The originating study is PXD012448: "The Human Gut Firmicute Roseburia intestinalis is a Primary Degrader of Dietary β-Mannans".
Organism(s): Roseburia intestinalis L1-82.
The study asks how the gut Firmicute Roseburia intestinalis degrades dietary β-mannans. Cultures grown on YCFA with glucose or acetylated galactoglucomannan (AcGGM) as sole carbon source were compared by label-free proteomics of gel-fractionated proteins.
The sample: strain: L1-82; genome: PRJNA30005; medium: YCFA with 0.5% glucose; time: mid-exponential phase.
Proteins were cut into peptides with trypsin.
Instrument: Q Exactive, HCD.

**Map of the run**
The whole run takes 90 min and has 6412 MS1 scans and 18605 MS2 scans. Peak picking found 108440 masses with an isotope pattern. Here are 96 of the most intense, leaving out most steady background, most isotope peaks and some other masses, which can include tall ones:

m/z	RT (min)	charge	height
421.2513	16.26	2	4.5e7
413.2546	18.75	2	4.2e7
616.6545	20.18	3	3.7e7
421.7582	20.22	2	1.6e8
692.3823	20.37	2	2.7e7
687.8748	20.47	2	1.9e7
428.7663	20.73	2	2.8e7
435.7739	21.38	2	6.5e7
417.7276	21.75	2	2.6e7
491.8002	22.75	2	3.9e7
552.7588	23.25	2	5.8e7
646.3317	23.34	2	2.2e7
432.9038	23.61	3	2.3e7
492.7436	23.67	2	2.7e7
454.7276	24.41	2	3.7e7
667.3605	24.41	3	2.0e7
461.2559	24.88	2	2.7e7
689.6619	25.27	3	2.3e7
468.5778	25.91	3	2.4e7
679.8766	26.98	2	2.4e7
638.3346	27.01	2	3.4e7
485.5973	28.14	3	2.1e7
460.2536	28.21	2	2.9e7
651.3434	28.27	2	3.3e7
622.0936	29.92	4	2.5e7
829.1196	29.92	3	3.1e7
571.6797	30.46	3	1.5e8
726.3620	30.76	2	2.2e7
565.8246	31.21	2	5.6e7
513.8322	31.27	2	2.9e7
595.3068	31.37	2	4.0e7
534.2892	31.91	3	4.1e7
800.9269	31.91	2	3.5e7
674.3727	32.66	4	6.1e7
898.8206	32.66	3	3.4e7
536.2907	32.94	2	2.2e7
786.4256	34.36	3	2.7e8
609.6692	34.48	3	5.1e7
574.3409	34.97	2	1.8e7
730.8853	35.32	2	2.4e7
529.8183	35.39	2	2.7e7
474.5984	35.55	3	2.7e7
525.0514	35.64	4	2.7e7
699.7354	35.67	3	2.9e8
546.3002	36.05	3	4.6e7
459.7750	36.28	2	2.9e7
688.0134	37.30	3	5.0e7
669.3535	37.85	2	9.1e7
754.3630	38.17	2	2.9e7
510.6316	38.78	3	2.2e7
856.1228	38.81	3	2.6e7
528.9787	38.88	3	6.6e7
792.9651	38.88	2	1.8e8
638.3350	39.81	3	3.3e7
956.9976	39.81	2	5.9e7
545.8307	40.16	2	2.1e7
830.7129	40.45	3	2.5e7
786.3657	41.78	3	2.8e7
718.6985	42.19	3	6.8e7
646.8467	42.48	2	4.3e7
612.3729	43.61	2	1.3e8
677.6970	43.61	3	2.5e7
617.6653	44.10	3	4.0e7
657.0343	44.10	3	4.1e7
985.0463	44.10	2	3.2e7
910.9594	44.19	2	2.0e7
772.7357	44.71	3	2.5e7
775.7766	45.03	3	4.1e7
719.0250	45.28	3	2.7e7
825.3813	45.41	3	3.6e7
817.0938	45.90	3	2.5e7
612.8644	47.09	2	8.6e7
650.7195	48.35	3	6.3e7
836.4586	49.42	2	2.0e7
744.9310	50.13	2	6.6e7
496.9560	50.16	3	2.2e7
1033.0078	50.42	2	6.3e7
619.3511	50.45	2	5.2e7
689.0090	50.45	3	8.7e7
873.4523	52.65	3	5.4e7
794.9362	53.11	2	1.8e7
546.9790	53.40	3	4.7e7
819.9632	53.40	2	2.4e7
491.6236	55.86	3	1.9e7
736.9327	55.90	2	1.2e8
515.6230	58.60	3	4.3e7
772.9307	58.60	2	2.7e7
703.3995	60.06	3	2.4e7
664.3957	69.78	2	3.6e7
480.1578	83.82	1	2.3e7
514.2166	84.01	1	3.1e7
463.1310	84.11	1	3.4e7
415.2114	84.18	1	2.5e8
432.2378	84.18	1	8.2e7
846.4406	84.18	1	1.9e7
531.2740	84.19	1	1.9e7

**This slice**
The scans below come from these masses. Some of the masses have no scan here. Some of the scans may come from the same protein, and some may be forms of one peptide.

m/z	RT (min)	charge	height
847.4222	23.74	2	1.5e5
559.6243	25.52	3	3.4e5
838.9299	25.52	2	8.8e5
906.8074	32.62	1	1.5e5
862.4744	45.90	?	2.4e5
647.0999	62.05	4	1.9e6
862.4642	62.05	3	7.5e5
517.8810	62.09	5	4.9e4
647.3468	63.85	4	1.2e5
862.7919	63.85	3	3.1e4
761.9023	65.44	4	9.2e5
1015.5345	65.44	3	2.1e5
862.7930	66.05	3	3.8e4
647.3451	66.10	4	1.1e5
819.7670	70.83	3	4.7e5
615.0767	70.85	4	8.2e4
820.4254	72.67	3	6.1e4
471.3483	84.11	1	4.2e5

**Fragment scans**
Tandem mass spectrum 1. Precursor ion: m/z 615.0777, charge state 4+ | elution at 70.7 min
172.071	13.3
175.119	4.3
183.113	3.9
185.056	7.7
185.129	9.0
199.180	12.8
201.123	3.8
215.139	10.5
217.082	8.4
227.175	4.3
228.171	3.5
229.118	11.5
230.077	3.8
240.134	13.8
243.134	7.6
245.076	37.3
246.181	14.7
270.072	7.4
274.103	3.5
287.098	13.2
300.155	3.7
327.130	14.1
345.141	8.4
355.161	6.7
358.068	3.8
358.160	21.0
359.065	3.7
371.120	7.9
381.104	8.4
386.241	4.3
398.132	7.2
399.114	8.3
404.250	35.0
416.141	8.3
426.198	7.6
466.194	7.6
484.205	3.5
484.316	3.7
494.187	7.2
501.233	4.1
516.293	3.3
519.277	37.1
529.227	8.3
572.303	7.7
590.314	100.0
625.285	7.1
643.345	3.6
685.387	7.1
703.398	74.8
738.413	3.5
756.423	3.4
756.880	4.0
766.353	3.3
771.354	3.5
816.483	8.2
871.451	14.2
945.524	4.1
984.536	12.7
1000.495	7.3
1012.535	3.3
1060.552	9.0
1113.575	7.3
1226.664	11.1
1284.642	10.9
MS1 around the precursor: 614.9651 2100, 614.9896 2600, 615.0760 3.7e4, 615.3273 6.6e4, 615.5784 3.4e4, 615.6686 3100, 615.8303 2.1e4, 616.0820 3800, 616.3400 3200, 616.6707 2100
Peak identities: b2 = 172.071, internal-TV-H2O = 183.113, internal-AI = 185.129, internal-LI-CO = 199.180, internal-TV = 201.123, internal-EL-CO = 215.139, internal-DE-CO = 217.082, internal-LI = 227.175, y2-H2O = 228.171, internal-ID = 229.118, internal-ND = 230.077, internal-EL = 243.134, internal-DE = 245.076, y2 = 246.181, b3-NH3 = 270.072, internal-DGT = 274.103, b3 = 287.098, internal-AID = 300.155, internal-ADGT = 345.141, internal-DEL = 358.160, y4-H2O = 386.241, b4-H2O = 398.132, b4-NH3 = 399.114, y4 = 404.250, b4 = 416.141, internal-LIEK = 484.316, a5 = 501.233, y5 = 519.277, b5 = 529.227, y6-H2O = 572.303, y6 = 590.314, b6-NH3 = 625.285, y7-H2O = 685.387, y7 = 703.398, b14++ = 756.880, b7 = 771.354, y8 = 816.483, y9 = 945.524, a9 = 984.536, b9 = 1012.535, y10 = 1060.552, y12-H2O = 1226.664, b12 = 1284.642
Leading candidate: GNDELIEKLNSAIDELLADGTVK
Probability: 0.99

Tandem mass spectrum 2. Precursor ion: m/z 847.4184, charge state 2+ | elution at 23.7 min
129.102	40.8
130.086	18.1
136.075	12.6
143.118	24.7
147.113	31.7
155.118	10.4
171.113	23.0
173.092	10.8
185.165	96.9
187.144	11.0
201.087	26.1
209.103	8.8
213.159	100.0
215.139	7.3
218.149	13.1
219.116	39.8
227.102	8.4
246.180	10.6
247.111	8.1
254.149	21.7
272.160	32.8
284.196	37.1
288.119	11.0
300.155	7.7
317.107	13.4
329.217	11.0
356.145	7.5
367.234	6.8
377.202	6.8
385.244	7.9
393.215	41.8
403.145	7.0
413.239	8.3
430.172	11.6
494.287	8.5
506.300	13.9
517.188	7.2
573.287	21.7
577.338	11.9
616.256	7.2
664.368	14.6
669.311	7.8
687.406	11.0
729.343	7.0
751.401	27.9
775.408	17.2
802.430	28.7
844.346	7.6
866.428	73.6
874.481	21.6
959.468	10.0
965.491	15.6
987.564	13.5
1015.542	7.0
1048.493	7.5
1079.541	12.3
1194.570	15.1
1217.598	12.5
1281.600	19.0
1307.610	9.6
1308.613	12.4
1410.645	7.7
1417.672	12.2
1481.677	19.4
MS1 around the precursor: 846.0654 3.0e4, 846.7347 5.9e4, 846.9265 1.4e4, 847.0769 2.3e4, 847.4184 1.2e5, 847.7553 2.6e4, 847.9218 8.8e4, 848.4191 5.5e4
Peak identities: y1-H2O = 129.102, y1-NH3 = 130.086, internal-VA-CO = 143.118, y1 = 147.113, internal-VA = 171.113, internal-AE-CO = 173.092, a2 = 185.165, internal-AE = 201.087, b2 = 213.159, internal-M(+15.99)V-CO = 219.116, y2 = 246.180, internal-M(+15.99)V = 247.111, internal-SAI-H2O = 254.149, internal-SAI = 272.160, b3 = 284.196, internal-AES = 288.119, internal-VAE = 300.155, internal-SDN = 317.107, y3-CH4SO = 329.217, a4 = 385.244, y3 = 393.215, internal-AESD = 403.145, b4 = 413.239, y4 = 506.300, y5 = 577.338, y6 = 664.368, y7-CH4SO = 687.406, b7 = 729.343, y7 = 751.401, y8-CH4SO = 802.430, y8 = 866.428, y9 = 965.491, y10-CH4SO = 1015.542, y10 = 1079.541, y11 = 1194.570, y12-CH4SO = 1217.598, y12 = 1281.600, y13 = 1410.645, y14-CH4SO = 1417.672, y14 = 1481.677
Leading candidate: IVAESDNVN(+0.98)SSAIM(+15.99)VK
Probability: 0.99

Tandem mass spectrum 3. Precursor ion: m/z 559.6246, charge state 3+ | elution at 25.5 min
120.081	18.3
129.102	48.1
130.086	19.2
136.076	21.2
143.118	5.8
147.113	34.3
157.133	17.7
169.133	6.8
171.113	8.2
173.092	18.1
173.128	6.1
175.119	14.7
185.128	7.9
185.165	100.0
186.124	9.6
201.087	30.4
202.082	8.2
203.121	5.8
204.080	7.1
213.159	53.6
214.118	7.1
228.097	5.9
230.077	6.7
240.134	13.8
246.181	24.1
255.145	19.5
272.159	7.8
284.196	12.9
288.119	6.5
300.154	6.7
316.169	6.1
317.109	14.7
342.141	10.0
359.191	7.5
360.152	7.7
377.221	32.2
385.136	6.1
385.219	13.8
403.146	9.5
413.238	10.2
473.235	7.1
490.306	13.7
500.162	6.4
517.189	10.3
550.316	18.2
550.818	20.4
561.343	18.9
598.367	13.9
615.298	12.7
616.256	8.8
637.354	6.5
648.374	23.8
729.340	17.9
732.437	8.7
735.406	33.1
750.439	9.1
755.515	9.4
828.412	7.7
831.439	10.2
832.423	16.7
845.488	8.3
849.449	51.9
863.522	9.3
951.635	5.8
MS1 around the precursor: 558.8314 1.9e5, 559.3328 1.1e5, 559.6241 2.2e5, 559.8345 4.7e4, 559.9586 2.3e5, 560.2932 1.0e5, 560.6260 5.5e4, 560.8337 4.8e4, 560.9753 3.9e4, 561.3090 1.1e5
Relative to scan 2, the neutral mass is about 16.97 Da lighter. The peaks in common include scan 2's b2, b3, b4, b7, y1 and y2. Moved by the same mass: scan 2's y8 to 849.449.
Peak identities: y1-H2O = 129.102, y1-NH3 = 130.086, internal-VA-CO = 143.118, y1 = 147.113, internal-AI-CO = 157.133, internal-VA = 171.113, internal-AE-CO = 173.092, internal-AI = 185.128, a2 = 185.165, internal-NV-CO = 186.124, internal-AE = 201.087, internal-NS = 202.082, b2 = 213.159, internal-NV = 214.118, internal-DN = 230.077, y2 = 246.181, internal-SAI = 272.159, b3 = 284.196, internal-AES = 288.119, internal-VAE = 300.154, internal-AIM = 316.169, internal-SDN = 317.109, internal-SSAI = 359.191, internal-NSSA = 360.152, y3 = 377.221, internal-AESD = 403.146, b4 = 413.238, y4 = 490.306, y5 = 561.343, b6 = 615.298, y6 = 648.374, b7 = 729.340, y7 = 735.406, b8 = 828.412, y8-H2O = 831.439, y8-NH3 = 832.423, y8 = 849.449
Leading candidate: IVAESDNVNSSAIMVK
Probability: 0.99

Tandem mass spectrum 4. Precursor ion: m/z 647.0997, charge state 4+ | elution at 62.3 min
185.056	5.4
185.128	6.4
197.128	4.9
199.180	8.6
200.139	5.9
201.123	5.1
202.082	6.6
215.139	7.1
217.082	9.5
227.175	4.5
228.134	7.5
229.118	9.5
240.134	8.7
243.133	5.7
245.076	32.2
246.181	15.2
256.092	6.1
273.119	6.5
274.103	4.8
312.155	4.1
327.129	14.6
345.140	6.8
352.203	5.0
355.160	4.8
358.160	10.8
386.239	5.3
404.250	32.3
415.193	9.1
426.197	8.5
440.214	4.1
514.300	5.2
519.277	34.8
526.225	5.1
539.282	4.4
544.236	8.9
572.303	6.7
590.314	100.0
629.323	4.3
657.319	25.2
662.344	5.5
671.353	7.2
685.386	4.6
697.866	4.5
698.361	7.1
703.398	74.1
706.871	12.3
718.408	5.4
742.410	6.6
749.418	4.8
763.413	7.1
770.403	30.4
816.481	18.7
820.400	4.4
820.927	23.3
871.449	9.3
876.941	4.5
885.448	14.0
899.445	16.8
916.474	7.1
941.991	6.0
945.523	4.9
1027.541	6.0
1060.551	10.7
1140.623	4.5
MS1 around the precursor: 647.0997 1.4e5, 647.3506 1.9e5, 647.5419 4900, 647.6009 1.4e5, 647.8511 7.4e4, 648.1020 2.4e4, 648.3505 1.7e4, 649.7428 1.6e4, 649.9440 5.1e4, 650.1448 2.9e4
Against scan 1, this peptide measures about 128.09 Da heavier. Recurring here: that scan's y2, y4, y5, y6, y7, y8, y9 and y10. Moved by the same mass: that scan's b3 to 415.193 (b4 here), b4 to 544.236 (b5 here), b5 to 657.319 (b6 here), b7 to 899.445 (b8 here), b9 to 1140.623 (b10 here).
Peak identities: internal-AI = 185.128, internal-LI-CO = 199.180, internal-LN-CO = 200.139, internal-TV = 201.123, internal-NS = 202.082, internal-EL-CO = 215.139, internal-DE-CO = 217.082, internal-LI = 227.175, internal-LN = 228.134, internal-ID = 229.118, internal-EL = 243.133, internal-DE = 245.076, y2 = 246.181, internal-DGT-H2O = 256.092, internal-NSA = 273.119, internal-DGT = 274.103, internal-ADGT = 345.140, y7++ = 352.203, internal-DEL = 358.160, y4-H2O = 386.239, y4 = 404.250, b4 = 415.193, y5 = 519.277, b5-H2O = 526.225, b5 = 544.236, y6-H2O = 572.303, y6 = 590.314, a6 = 629.323, b6 = 657.319, b12-H2O++ = 662.344, b12++ = 671.353, y7-H2O = 685.386, b13-H2O++ = 697.866, b13-NH3++ = 698.361, y7 = 703.398, b13++ = 706.871, a7 = 742.410, b14++ = 763.413, b7 = 770.403, y8 = 816.481, b15++ = 820.927, a8 = 871.449, b16-NH3++ = 876.941, b16++ = 885.448, b8 = 899.445, b17++ = 941.991, y9 = 945.523, b9 = 1027.541, y10 = 1060.551, b10 = 1140.623
Leading candidate: KGNDELIEKLNSAIDELLADGTVK
Probability: 0.99

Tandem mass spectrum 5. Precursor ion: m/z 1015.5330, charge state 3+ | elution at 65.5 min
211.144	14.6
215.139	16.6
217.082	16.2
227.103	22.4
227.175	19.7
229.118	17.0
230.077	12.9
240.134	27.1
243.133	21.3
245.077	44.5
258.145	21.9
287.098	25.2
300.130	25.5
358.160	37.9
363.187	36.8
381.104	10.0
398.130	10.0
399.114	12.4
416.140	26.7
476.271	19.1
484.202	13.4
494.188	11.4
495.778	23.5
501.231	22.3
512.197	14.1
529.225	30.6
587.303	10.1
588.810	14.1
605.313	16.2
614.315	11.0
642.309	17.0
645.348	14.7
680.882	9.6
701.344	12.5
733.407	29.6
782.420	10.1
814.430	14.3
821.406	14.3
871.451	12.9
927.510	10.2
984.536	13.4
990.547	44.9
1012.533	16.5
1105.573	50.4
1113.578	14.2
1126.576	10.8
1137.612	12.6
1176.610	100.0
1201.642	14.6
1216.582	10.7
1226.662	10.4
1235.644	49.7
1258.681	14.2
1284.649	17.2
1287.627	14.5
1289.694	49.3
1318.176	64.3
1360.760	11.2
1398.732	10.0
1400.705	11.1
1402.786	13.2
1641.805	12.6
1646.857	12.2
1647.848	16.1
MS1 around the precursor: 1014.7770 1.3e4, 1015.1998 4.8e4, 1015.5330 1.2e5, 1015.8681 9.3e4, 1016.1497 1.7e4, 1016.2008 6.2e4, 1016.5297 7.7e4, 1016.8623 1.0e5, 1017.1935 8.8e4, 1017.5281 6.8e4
Peak identities: internal-EL-CO = 215.139, internal-SE = 217.082, internal-LI = 227.175, internal-ID = 229.118, internal-ND = 230.077, internal-EL = 243.133, internal-DE = 245.077, y2-H2O = 258.145, b3 = 287.098, internal-DEL = 358.160, y3 = 363.187, b4-H2O = 398.130, b4-NH3 = 399.114, b4 = 416.140, y4 = 476.271, y9++ = 495.778, a5 = 501.231, b5-NH3 = 512.197, b5 = 529.225, y5-H2O = 587.303, y11++ = 588.810, y5 = 605.313, a6 = 614.315, b6 = 642.309, y12++ = 645.348, y6 = 733.407, b15++ = 821.406, a9 = 984.536, y9 = 990.547, b9 = 1012.533, y10 = 1105.573, b10 = 1126.576, y11 = 1176.610, y22++ = 1201.642, b12 = 1284.649, y12 = 1289.694, y13 = 1402.786, b15 = 1641.805, y15 = 1646.857, y15 13C = 1647.848
Leading candidate: GNDELIEKLNSAIDELLADGTVKEISEK via the M+1 peak
Probability: 0.99

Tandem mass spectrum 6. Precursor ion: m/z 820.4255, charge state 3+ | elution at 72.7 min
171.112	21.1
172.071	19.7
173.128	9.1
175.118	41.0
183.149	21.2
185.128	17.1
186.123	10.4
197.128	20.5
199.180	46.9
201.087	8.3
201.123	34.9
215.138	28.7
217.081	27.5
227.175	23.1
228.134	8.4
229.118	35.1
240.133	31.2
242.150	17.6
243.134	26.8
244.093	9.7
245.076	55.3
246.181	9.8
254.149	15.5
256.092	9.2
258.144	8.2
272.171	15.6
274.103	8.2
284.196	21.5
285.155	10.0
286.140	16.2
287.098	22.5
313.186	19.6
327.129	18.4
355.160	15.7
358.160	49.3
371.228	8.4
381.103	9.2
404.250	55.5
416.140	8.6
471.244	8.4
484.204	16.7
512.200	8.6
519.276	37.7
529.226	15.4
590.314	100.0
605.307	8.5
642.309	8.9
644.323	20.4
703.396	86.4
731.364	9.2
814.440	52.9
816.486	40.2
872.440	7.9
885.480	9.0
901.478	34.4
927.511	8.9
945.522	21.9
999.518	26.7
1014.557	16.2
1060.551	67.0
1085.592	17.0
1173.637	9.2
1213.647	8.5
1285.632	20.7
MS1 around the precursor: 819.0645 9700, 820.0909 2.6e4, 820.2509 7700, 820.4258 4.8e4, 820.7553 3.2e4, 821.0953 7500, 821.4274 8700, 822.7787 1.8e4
Peak identities: b2 = 172.071, internal-GTV-H2O = 240.133, internal-ADG = 244.093, y2 = 246.181, internal-N(+0.98)SA-H2O = 256.092, internal-GTV = 258.144, internal-N(+0.98)SA = 274.103, b3 = 287.098, internal-DEL = 358.160, internal-IEK = 371.228, y4 = 404.250, b4 = 416.140, internal-DELI = 471.244, b5-NH3 = 512.200, y5 = 519.276, b5 = 529.226, y6 = 590.314, b6 = 642.309, y7 = 703.396, y8 = 816.486, y9-H2O = 927.511, y9 = 945.522, y10 = 1060.551, y11 = 1173.637, b12 = 1285.632
Leading candidate: GNDELIEKLN(+0.98)SAIDELLADGTVK via the M+1 peak
Probability: 0.90

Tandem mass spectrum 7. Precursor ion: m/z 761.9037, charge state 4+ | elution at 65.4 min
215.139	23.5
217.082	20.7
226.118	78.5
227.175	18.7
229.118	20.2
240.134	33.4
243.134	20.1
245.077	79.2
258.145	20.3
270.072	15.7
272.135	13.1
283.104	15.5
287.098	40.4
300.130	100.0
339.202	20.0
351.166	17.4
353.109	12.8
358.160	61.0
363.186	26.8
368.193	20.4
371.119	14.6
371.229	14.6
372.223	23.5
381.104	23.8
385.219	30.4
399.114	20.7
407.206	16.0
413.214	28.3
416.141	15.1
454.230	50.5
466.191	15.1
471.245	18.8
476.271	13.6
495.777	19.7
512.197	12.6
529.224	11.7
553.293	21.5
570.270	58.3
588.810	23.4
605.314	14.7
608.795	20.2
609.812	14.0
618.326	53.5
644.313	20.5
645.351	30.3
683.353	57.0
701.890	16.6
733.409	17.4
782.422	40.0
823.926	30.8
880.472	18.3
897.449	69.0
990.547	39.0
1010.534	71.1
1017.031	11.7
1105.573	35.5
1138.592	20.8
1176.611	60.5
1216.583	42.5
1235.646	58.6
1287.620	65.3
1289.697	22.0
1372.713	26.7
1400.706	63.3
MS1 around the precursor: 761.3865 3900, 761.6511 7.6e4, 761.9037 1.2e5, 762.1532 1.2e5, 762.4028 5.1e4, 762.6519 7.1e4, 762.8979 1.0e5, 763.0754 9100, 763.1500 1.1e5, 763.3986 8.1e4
Peak identities: y2-H2O = 258.145, b3-NH3 = 270.072, b3 = 287.098, internal-DEL = 358.160, y3 = 363.186, internal-IEK = 371.229, b4-NH3 = 399.114, b4 = 416.141, internal-DELI = 471.245, y4 = 476.271, y9++ = 495.777, b5-NH3 = 512.197, b5 = 529.224, y10++ = 553.293, y11++ = 588.810, y5 = 605.314, y12++ = 645.351, y13++ = 701.890, y6 = 733.409, y15++ = 823.926, y16++ = 880.472, y9 = 990.547, y10 = 1105.573, y11 = 1176.611, y12 = 1289.697
Leading candidate: GNDELIEKLNSAIDELLADGTVKEISEK via the M+1 peak
Probability: 0.90
Alternatives: GNDELIEKLN(+0.98)SAIDELLADGTVKEISEK (0.10)
The 1 Da shift has two readings: isotope or deamidation.

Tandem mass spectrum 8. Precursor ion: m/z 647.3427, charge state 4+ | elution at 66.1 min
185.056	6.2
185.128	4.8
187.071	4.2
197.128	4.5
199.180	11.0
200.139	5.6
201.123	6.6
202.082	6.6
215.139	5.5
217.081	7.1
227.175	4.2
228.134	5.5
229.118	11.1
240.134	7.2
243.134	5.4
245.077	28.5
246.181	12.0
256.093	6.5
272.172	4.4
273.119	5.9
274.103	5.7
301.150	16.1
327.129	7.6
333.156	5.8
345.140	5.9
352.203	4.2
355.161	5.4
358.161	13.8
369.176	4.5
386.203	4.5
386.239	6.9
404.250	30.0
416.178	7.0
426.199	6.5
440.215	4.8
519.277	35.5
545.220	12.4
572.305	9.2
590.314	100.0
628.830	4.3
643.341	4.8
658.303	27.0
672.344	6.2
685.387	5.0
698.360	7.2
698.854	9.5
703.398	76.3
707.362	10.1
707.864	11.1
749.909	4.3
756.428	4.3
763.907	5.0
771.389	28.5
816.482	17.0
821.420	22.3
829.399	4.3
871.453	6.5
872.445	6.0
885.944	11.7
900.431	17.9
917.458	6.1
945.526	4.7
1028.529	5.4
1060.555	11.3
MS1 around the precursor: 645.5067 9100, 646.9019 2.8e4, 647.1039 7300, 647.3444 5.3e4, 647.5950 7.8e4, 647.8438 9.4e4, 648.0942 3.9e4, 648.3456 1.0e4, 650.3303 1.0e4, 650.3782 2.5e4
Relative to scan 4, this peptide measures about 0.97 Da heavier. Recurring here: scan 4's y4, y5, y6, y7, y7++, y8, y9 and y10. Moved by the same mass: scan 4's b5 to 545.220, b6 to 658.303, b7 to 771.389, b8 to 900.431, b9 to 1028.529.
Peak identities: internal-AI = 185.128, internal-AD = 187.071, internal-LI-CO = 199.180, internal-LN-CO = 200.139, internal-TV = 201.123, internal-NS = 202.082, internal-EL-CO = 215.139, internal-DE-CO = 217.081, internal-LI = 227.175, internal-LN = 228.134, internal-ID = 229.118, internal-EL = 243.134, internal-DE = 245.077, y2 = 246.181, internal-DGT-H2O = 256.093, internal-NSA = 273.119, internal-DGT = 274.103, b3 = 301.150, internal-ADGT = 345.140, y7++ = 352.203, internal-DEL = 358.161, internal-LNSA = 386.203, y4-H2O = 386.239, y4 = 404.250, b4 = 416.178, y5 = 519.277, b5 = 545.220, y6-H2O = 572.305, y6 = 590.314, b6 = 658.303, y7-H2O = 685.387, b13-H2O++ = 698.360, b13-NH3++ = 698.854, y7 = 703.398, b13++ = 707.362, b13++ 13C = 707.864, b14++ = 763.907, b7 = 771.389, y8 = 816.482, b15++ = 821.420, b16++ = 885.944, b8 = 900.431, y9 = 945.526, b9 = 1028.529, y10 = 1060.555
Leading candidate: KGN(+0.98)DELIEKLNSAIDELLADGTVK
Probability: 0.95

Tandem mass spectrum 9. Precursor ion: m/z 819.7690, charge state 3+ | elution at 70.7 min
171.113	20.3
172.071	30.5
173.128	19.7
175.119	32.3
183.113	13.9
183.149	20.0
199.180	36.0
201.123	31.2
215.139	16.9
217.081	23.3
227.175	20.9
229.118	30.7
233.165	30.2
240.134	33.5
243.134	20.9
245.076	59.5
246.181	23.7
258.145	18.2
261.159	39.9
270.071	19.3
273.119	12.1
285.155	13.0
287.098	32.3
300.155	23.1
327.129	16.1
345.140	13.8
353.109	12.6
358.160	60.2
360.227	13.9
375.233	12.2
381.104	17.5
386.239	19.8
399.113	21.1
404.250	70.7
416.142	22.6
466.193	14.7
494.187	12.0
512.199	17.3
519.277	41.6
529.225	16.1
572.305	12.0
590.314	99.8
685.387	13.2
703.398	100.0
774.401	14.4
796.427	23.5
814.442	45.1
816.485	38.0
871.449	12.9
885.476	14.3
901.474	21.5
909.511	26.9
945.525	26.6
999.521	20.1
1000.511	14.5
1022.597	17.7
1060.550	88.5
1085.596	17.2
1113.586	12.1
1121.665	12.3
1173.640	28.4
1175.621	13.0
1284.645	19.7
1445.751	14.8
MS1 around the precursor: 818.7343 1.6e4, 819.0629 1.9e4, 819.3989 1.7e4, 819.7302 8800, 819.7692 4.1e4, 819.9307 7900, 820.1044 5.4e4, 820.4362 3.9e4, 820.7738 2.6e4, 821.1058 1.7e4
Same neutral mass as scan 1, at another charge and at about the same time. Recurring here: that scan's y2, y4, y5, y6, y7, y8, y9 and y10.
Peak identities: b2 = 172.071, internal-TV-CO = 173.128, internal-TV-H2O = 183.113, internal-LI-CO = 199.180, internal-TV = 201.123, internal-EL-CO = 215.139, internal-DE-CO = 217.081, internal-LI = 227.175, internal-ID = 229.118, internal-EK-H2O = 240.134, internal-EL = 243.134, internal-DE = 245.076, y2 = 246.181, internal-EK = 258.145, b3-NH3 = 270.071, internal-NSA = 273.119, b3 = 287.098, internal-AID = 300.155, internal-ADGT = 345.140, internal-DEL = 358.160, y4-H2O = 386.239, b4-NH3 = 399.113, y4 = 404.250, b4 = 416.142, b5-NH3 = 512.199, y5 = 519.277, b5 = 529.225, y6-H2O = 572.305, y6 = 590.314, y7-H2O = 685.387, y7 = 703.398, y8 = 816.485, y9 = 945.525, y10 = 1060.550, y11 = 1173.640, b12 = 1284.645, y14 = 1445.751
Leading candidate: GNDELIEKLNSAIDELLADGTVK
Probability: 0.99

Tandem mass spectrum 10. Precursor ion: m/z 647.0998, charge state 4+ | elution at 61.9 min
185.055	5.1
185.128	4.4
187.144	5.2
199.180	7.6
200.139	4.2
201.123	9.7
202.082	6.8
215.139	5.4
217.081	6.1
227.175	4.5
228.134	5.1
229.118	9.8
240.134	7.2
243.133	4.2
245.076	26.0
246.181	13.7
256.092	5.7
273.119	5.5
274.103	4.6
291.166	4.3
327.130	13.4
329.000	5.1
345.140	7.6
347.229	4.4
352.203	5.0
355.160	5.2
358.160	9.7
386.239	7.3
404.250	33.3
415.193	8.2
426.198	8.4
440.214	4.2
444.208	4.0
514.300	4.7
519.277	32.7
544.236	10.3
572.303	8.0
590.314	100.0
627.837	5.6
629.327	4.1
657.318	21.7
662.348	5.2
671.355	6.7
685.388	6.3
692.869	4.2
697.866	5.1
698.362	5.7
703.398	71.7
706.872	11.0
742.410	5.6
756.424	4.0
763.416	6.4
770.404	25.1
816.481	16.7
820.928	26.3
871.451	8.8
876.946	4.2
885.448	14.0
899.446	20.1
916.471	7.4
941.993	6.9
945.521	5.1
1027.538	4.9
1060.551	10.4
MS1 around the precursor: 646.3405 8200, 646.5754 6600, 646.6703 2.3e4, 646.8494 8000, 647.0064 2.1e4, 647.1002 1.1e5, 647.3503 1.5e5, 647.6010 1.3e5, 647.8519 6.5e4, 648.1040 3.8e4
Same precursor as scan 4 and at about the same time. The peaks in common include scan 4's y4, y5, y6, y7, y7++, y8, y9 and y10.
Peak identities: internal-AI = 185.128, internal-LI-CO = 199.180, internal-LN-CO = 200.139, internal-TV = 201.123, internal-NS = 202.082, internal-EL-CO = 215.139, internal-DE-CO = 217.081, internal-LI = 227.175, internal-LN = 228.134, internal-ID = 229.118, internal-EL = 243.133, internal-DE = 245.076, y2 = 246.181, internal-DGT-H2O = 256.092, internal-NSA = 273.119, internal-DGT = 274.103, internal-ADGT = 345.140, y3 = 347.229, y7++ = 352.203, internal-DEL = 358.160, y4-H2O = 386.239, y4 = 404.250, b4 = 415.193, y5 = 519.277, b5 = 544.236, y6-H2O = 572.303, y6 = 590.314, b11++ = 627.837, a6 = 629.327, b6 = 657.318, b12-H2O++ = 662.348, b12++ = 671.355, y7-H2O = 685.388, b13-H2O++ = 697.866, b13-NH3++ = 698.362, y7 = 703.398, b13++ = 706.872, a7 = 742.410, b14++ = 763.416, b7 = 770.404, y8 = 816.481, b15++ = 820.928, a8 = 871.451, b16++ = 885.448, b8 = 899.446, b17++ = 941.993, y9 = 945.521, b9 = 1027.538, y10 = 1060.551
Leading candidate: KGNDELIEKLNSAIDELLADGTVK
Probability: 0.99

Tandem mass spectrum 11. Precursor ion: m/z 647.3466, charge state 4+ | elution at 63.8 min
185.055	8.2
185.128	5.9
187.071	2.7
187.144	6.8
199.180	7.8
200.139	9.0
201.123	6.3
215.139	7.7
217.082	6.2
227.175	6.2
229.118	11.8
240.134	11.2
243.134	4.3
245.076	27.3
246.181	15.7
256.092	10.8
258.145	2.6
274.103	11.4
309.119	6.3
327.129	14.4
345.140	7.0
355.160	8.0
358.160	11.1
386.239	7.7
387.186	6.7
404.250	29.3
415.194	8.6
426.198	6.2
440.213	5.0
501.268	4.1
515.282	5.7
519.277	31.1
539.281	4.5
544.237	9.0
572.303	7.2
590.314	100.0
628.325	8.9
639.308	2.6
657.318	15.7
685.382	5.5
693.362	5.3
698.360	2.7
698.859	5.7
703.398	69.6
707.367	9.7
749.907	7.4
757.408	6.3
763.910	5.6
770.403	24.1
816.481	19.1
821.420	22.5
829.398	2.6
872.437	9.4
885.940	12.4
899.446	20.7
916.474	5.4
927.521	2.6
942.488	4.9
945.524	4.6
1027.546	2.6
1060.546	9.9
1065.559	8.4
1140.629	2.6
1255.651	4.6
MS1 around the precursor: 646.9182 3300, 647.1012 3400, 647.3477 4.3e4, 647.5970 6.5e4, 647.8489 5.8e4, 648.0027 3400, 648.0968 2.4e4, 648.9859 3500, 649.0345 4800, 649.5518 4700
Same precursor as scan 8, but 2 min earlier. A modification may sit on another residue here, which would move the fragments between the two sites. Shared peaks include scan 8's y2, y4, y5, y6, y7, y8, y9 and y10.
Peak identities: internal-AI = 185.128, internal-AD = 187.071, internal-LI-CO = 199.180, internal-TV = 201.123, internal-EL-CO = 215.139, internal-DE-CO = 217.082, internal-LI = 227.175, internal-LN(+0.98) = 229.118, internal-EK-H2O = 240.134, internal-EL = 243.134, internal-DE = 245.076, y2 = 246.181, internal-N(+0.98)SA-H2O = 256.092, internal-EK = 258.145, internal-N(+0.98)SA = 274.103, internal-ADGT = 345.140, internal-DEL = 358.160, y4-H2O = 386.239, internal-LN(+0.98)SA = 387.186, y4 = 404.250, b4 = 415.194, y5-H2O = 501.268, y5 = 519.277, b5 = 544.237, y6-H2O = 572.303, y6 = 590.314, b11++ = 628.325, b6-H2O = 639.308, b6 = 657.318, y7-H2O = 685.382, b13-H2O++ = 698.360, y7 = 703.398, b13++ = 707.367, b14++ = 763.910, b7 = 770.403, y8 = 816.481, b15++ = 821.420, b16++ = 885.940, b8 = 899.446, y9-H2O = 927.521, b17++ = 942.488, y9 = 945.524, b9 = 1027.546, y10 = 1060.546, b10 = 1140.629, b11 = 1255.651
Leading candidate: KGNDELIEKLN(+0.98)SAIDELLADGTVK
Probability: 0.98

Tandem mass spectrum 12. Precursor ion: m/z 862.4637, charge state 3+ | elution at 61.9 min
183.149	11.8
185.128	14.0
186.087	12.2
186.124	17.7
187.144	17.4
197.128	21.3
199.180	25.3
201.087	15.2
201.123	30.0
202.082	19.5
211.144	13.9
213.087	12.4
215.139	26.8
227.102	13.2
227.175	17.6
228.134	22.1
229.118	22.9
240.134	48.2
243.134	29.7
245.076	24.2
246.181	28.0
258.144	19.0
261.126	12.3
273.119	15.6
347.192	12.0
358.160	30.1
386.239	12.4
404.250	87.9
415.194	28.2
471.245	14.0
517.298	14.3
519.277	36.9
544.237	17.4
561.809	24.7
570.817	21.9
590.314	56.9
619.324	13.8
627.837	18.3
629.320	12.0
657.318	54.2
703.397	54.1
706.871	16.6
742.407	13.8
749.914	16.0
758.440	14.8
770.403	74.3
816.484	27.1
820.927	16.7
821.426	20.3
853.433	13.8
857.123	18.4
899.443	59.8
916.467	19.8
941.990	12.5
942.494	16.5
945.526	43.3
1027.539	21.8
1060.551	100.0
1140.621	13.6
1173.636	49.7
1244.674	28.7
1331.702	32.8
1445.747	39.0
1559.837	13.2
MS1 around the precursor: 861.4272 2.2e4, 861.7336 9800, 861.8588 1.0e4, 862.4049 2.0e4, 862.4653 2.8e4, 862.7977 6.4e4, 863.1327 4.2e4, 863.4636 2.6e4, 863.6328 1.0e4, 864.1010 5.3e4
Same neutral mass as scan 4, at another charge and at about the same time. Recurring here: that scan's y2, y4, y5, y6, y7, y8, y9 and y10.
Peak identities: internal-AI = 185.128, b2 = 186.124, internal-LI-CO = 199.180, internal-TV = 201.123, internal-NS = 202.082, internal-EL-CO = 215.139, internal-LI = 227.175, internal-LN = 228.134, internal-ID = 229.118, internal-EK-H2O = 240.134, internal-EL = 243.134, internal-DE = 245.076, y2 = 246.181, internal-EK = 258.144, internal-NSA = 273.119, internal-DEL = 358.160, y4-H2O = 386.239, y4 = 404.250, b4 = 415.194, internal-DELI = 471.245, y5 = 519.277, b5 = 544.237, b10-H2O++ = 561.809, b10++ = 570.817, y6 = 590.314, b11-NH3++ = 619.324, b11++ = 627.837, a6 = 629.320, b6 = 657.318, y7 = 703.397, b13++ = 706.871, a7 = 742.407, b7 = 770.403, y8 = 816.484, b15++ = 820.927, b15++ 13C = 821.426, b8 = 899.443, b17++ = 941.990, b17++ 13C = 942.494, y9 = 945.526, b9 = 1027.539, y10 = 1060.551, b10 = 1140.621, y11 = 1173.636, y12 = 1244.674, y13 = 1331.702, y14 = 1445.747
Leading candidate: KGNDELIEKLNSAIDELLADGTVK
Probability: 0.99

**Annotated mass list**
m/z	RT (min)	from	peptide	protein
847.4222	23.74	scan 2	IVAESDNVN(+0.98)SSAIM(+15.99)VK	ABC transporter, substrate-binding protein, family 3 (C7GCP2)
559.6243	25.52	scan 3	IVAESDNVNSSAIMVK	ABC transporter, substrate-binding protein, family 3 (C7GCP2)
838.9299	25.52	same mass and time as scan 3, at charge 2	IVAESDNVNSSAIMVK	ABC transporter, substrate-binding protein, family 3 (C7GCP2)
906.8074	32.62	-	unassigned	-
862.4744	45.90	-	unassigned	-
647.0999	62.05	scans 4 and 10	KGNDELIEKLNSAIDELLADGTVK	ABC transporter, substrate-binding protein, family 3 (C7GCP2)
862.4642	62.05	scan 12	KGNDELIEKLNSAIDELLADGTVK	ABC transporter, substrate-binding protein, family 3 (C7GCP2)
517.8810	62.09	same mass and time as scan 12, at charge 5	KGNDELIEKLNSAIDELLADGTVK	ABC transporter, substrate-binding protein, family 3 (C7GCP2)
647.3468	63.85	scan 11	KGNDELIEKLN(+0.98)SAIDELLADGTVK	ABC transporter, substrate-binding protein, family 3 (C7GCP2)
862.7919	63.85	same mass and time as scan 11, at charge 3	KGNDELIEKLN(+0.98)SAIDELLADGTVK	ABC transporter, substrate-binding protein, family 3 (C7GCP2)
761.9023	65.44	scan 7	GNDELIEKLNSAIDELLADGTVKEISEK via the M+1 peak	ABC transporter, substrate-binding protein, family 3 (C7GCP2)
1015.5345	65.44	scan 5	GNDELIEKLNSAIDELLADGTVKEISEK via the M+1 peak	ABC transporter, substrate-binding protein, family 3 (C7GCP2)
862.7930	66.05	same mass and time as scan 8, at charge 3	KGN(+0.98)DELIEKLNSAIDELLADGTVK	ABC transporter, substrate-binding protein, family 3 (C7GCP2)
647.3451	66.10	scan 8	KGN(+0.98)DELIEKLNSAIDELLADGTVK	ABC transporter, substrate-binding protein, family 3 (C7GCP2)
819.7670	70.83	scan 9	GNDELIEKLNSAIDELLADGTVK	ABC transporter, substrate-binding protein, family 3 (C7GCP2)
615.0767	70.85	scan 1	GNDELIEKLNSAIDELLADGTVK	ABC transporter, substrate-binding protein, family 3 (C7GCP2)
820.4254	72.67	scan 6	GNDELIEKLN(+0.98)SAIDELLADGTVK via the M+1 peak	ABC transporter, substrate-binding protein, family 3 (C7GCP2)
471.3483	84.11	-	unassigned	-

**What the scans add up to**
- Scans 1, 2, 3, 4, 5, 6, 7, 8, 9, 10, 11 and 12: 4 peptides of ABC transporter, substrate-binding protein, family 3 (RIL182_00217, C7GCP2). These scans cover residues 231-275 of its 284 residues.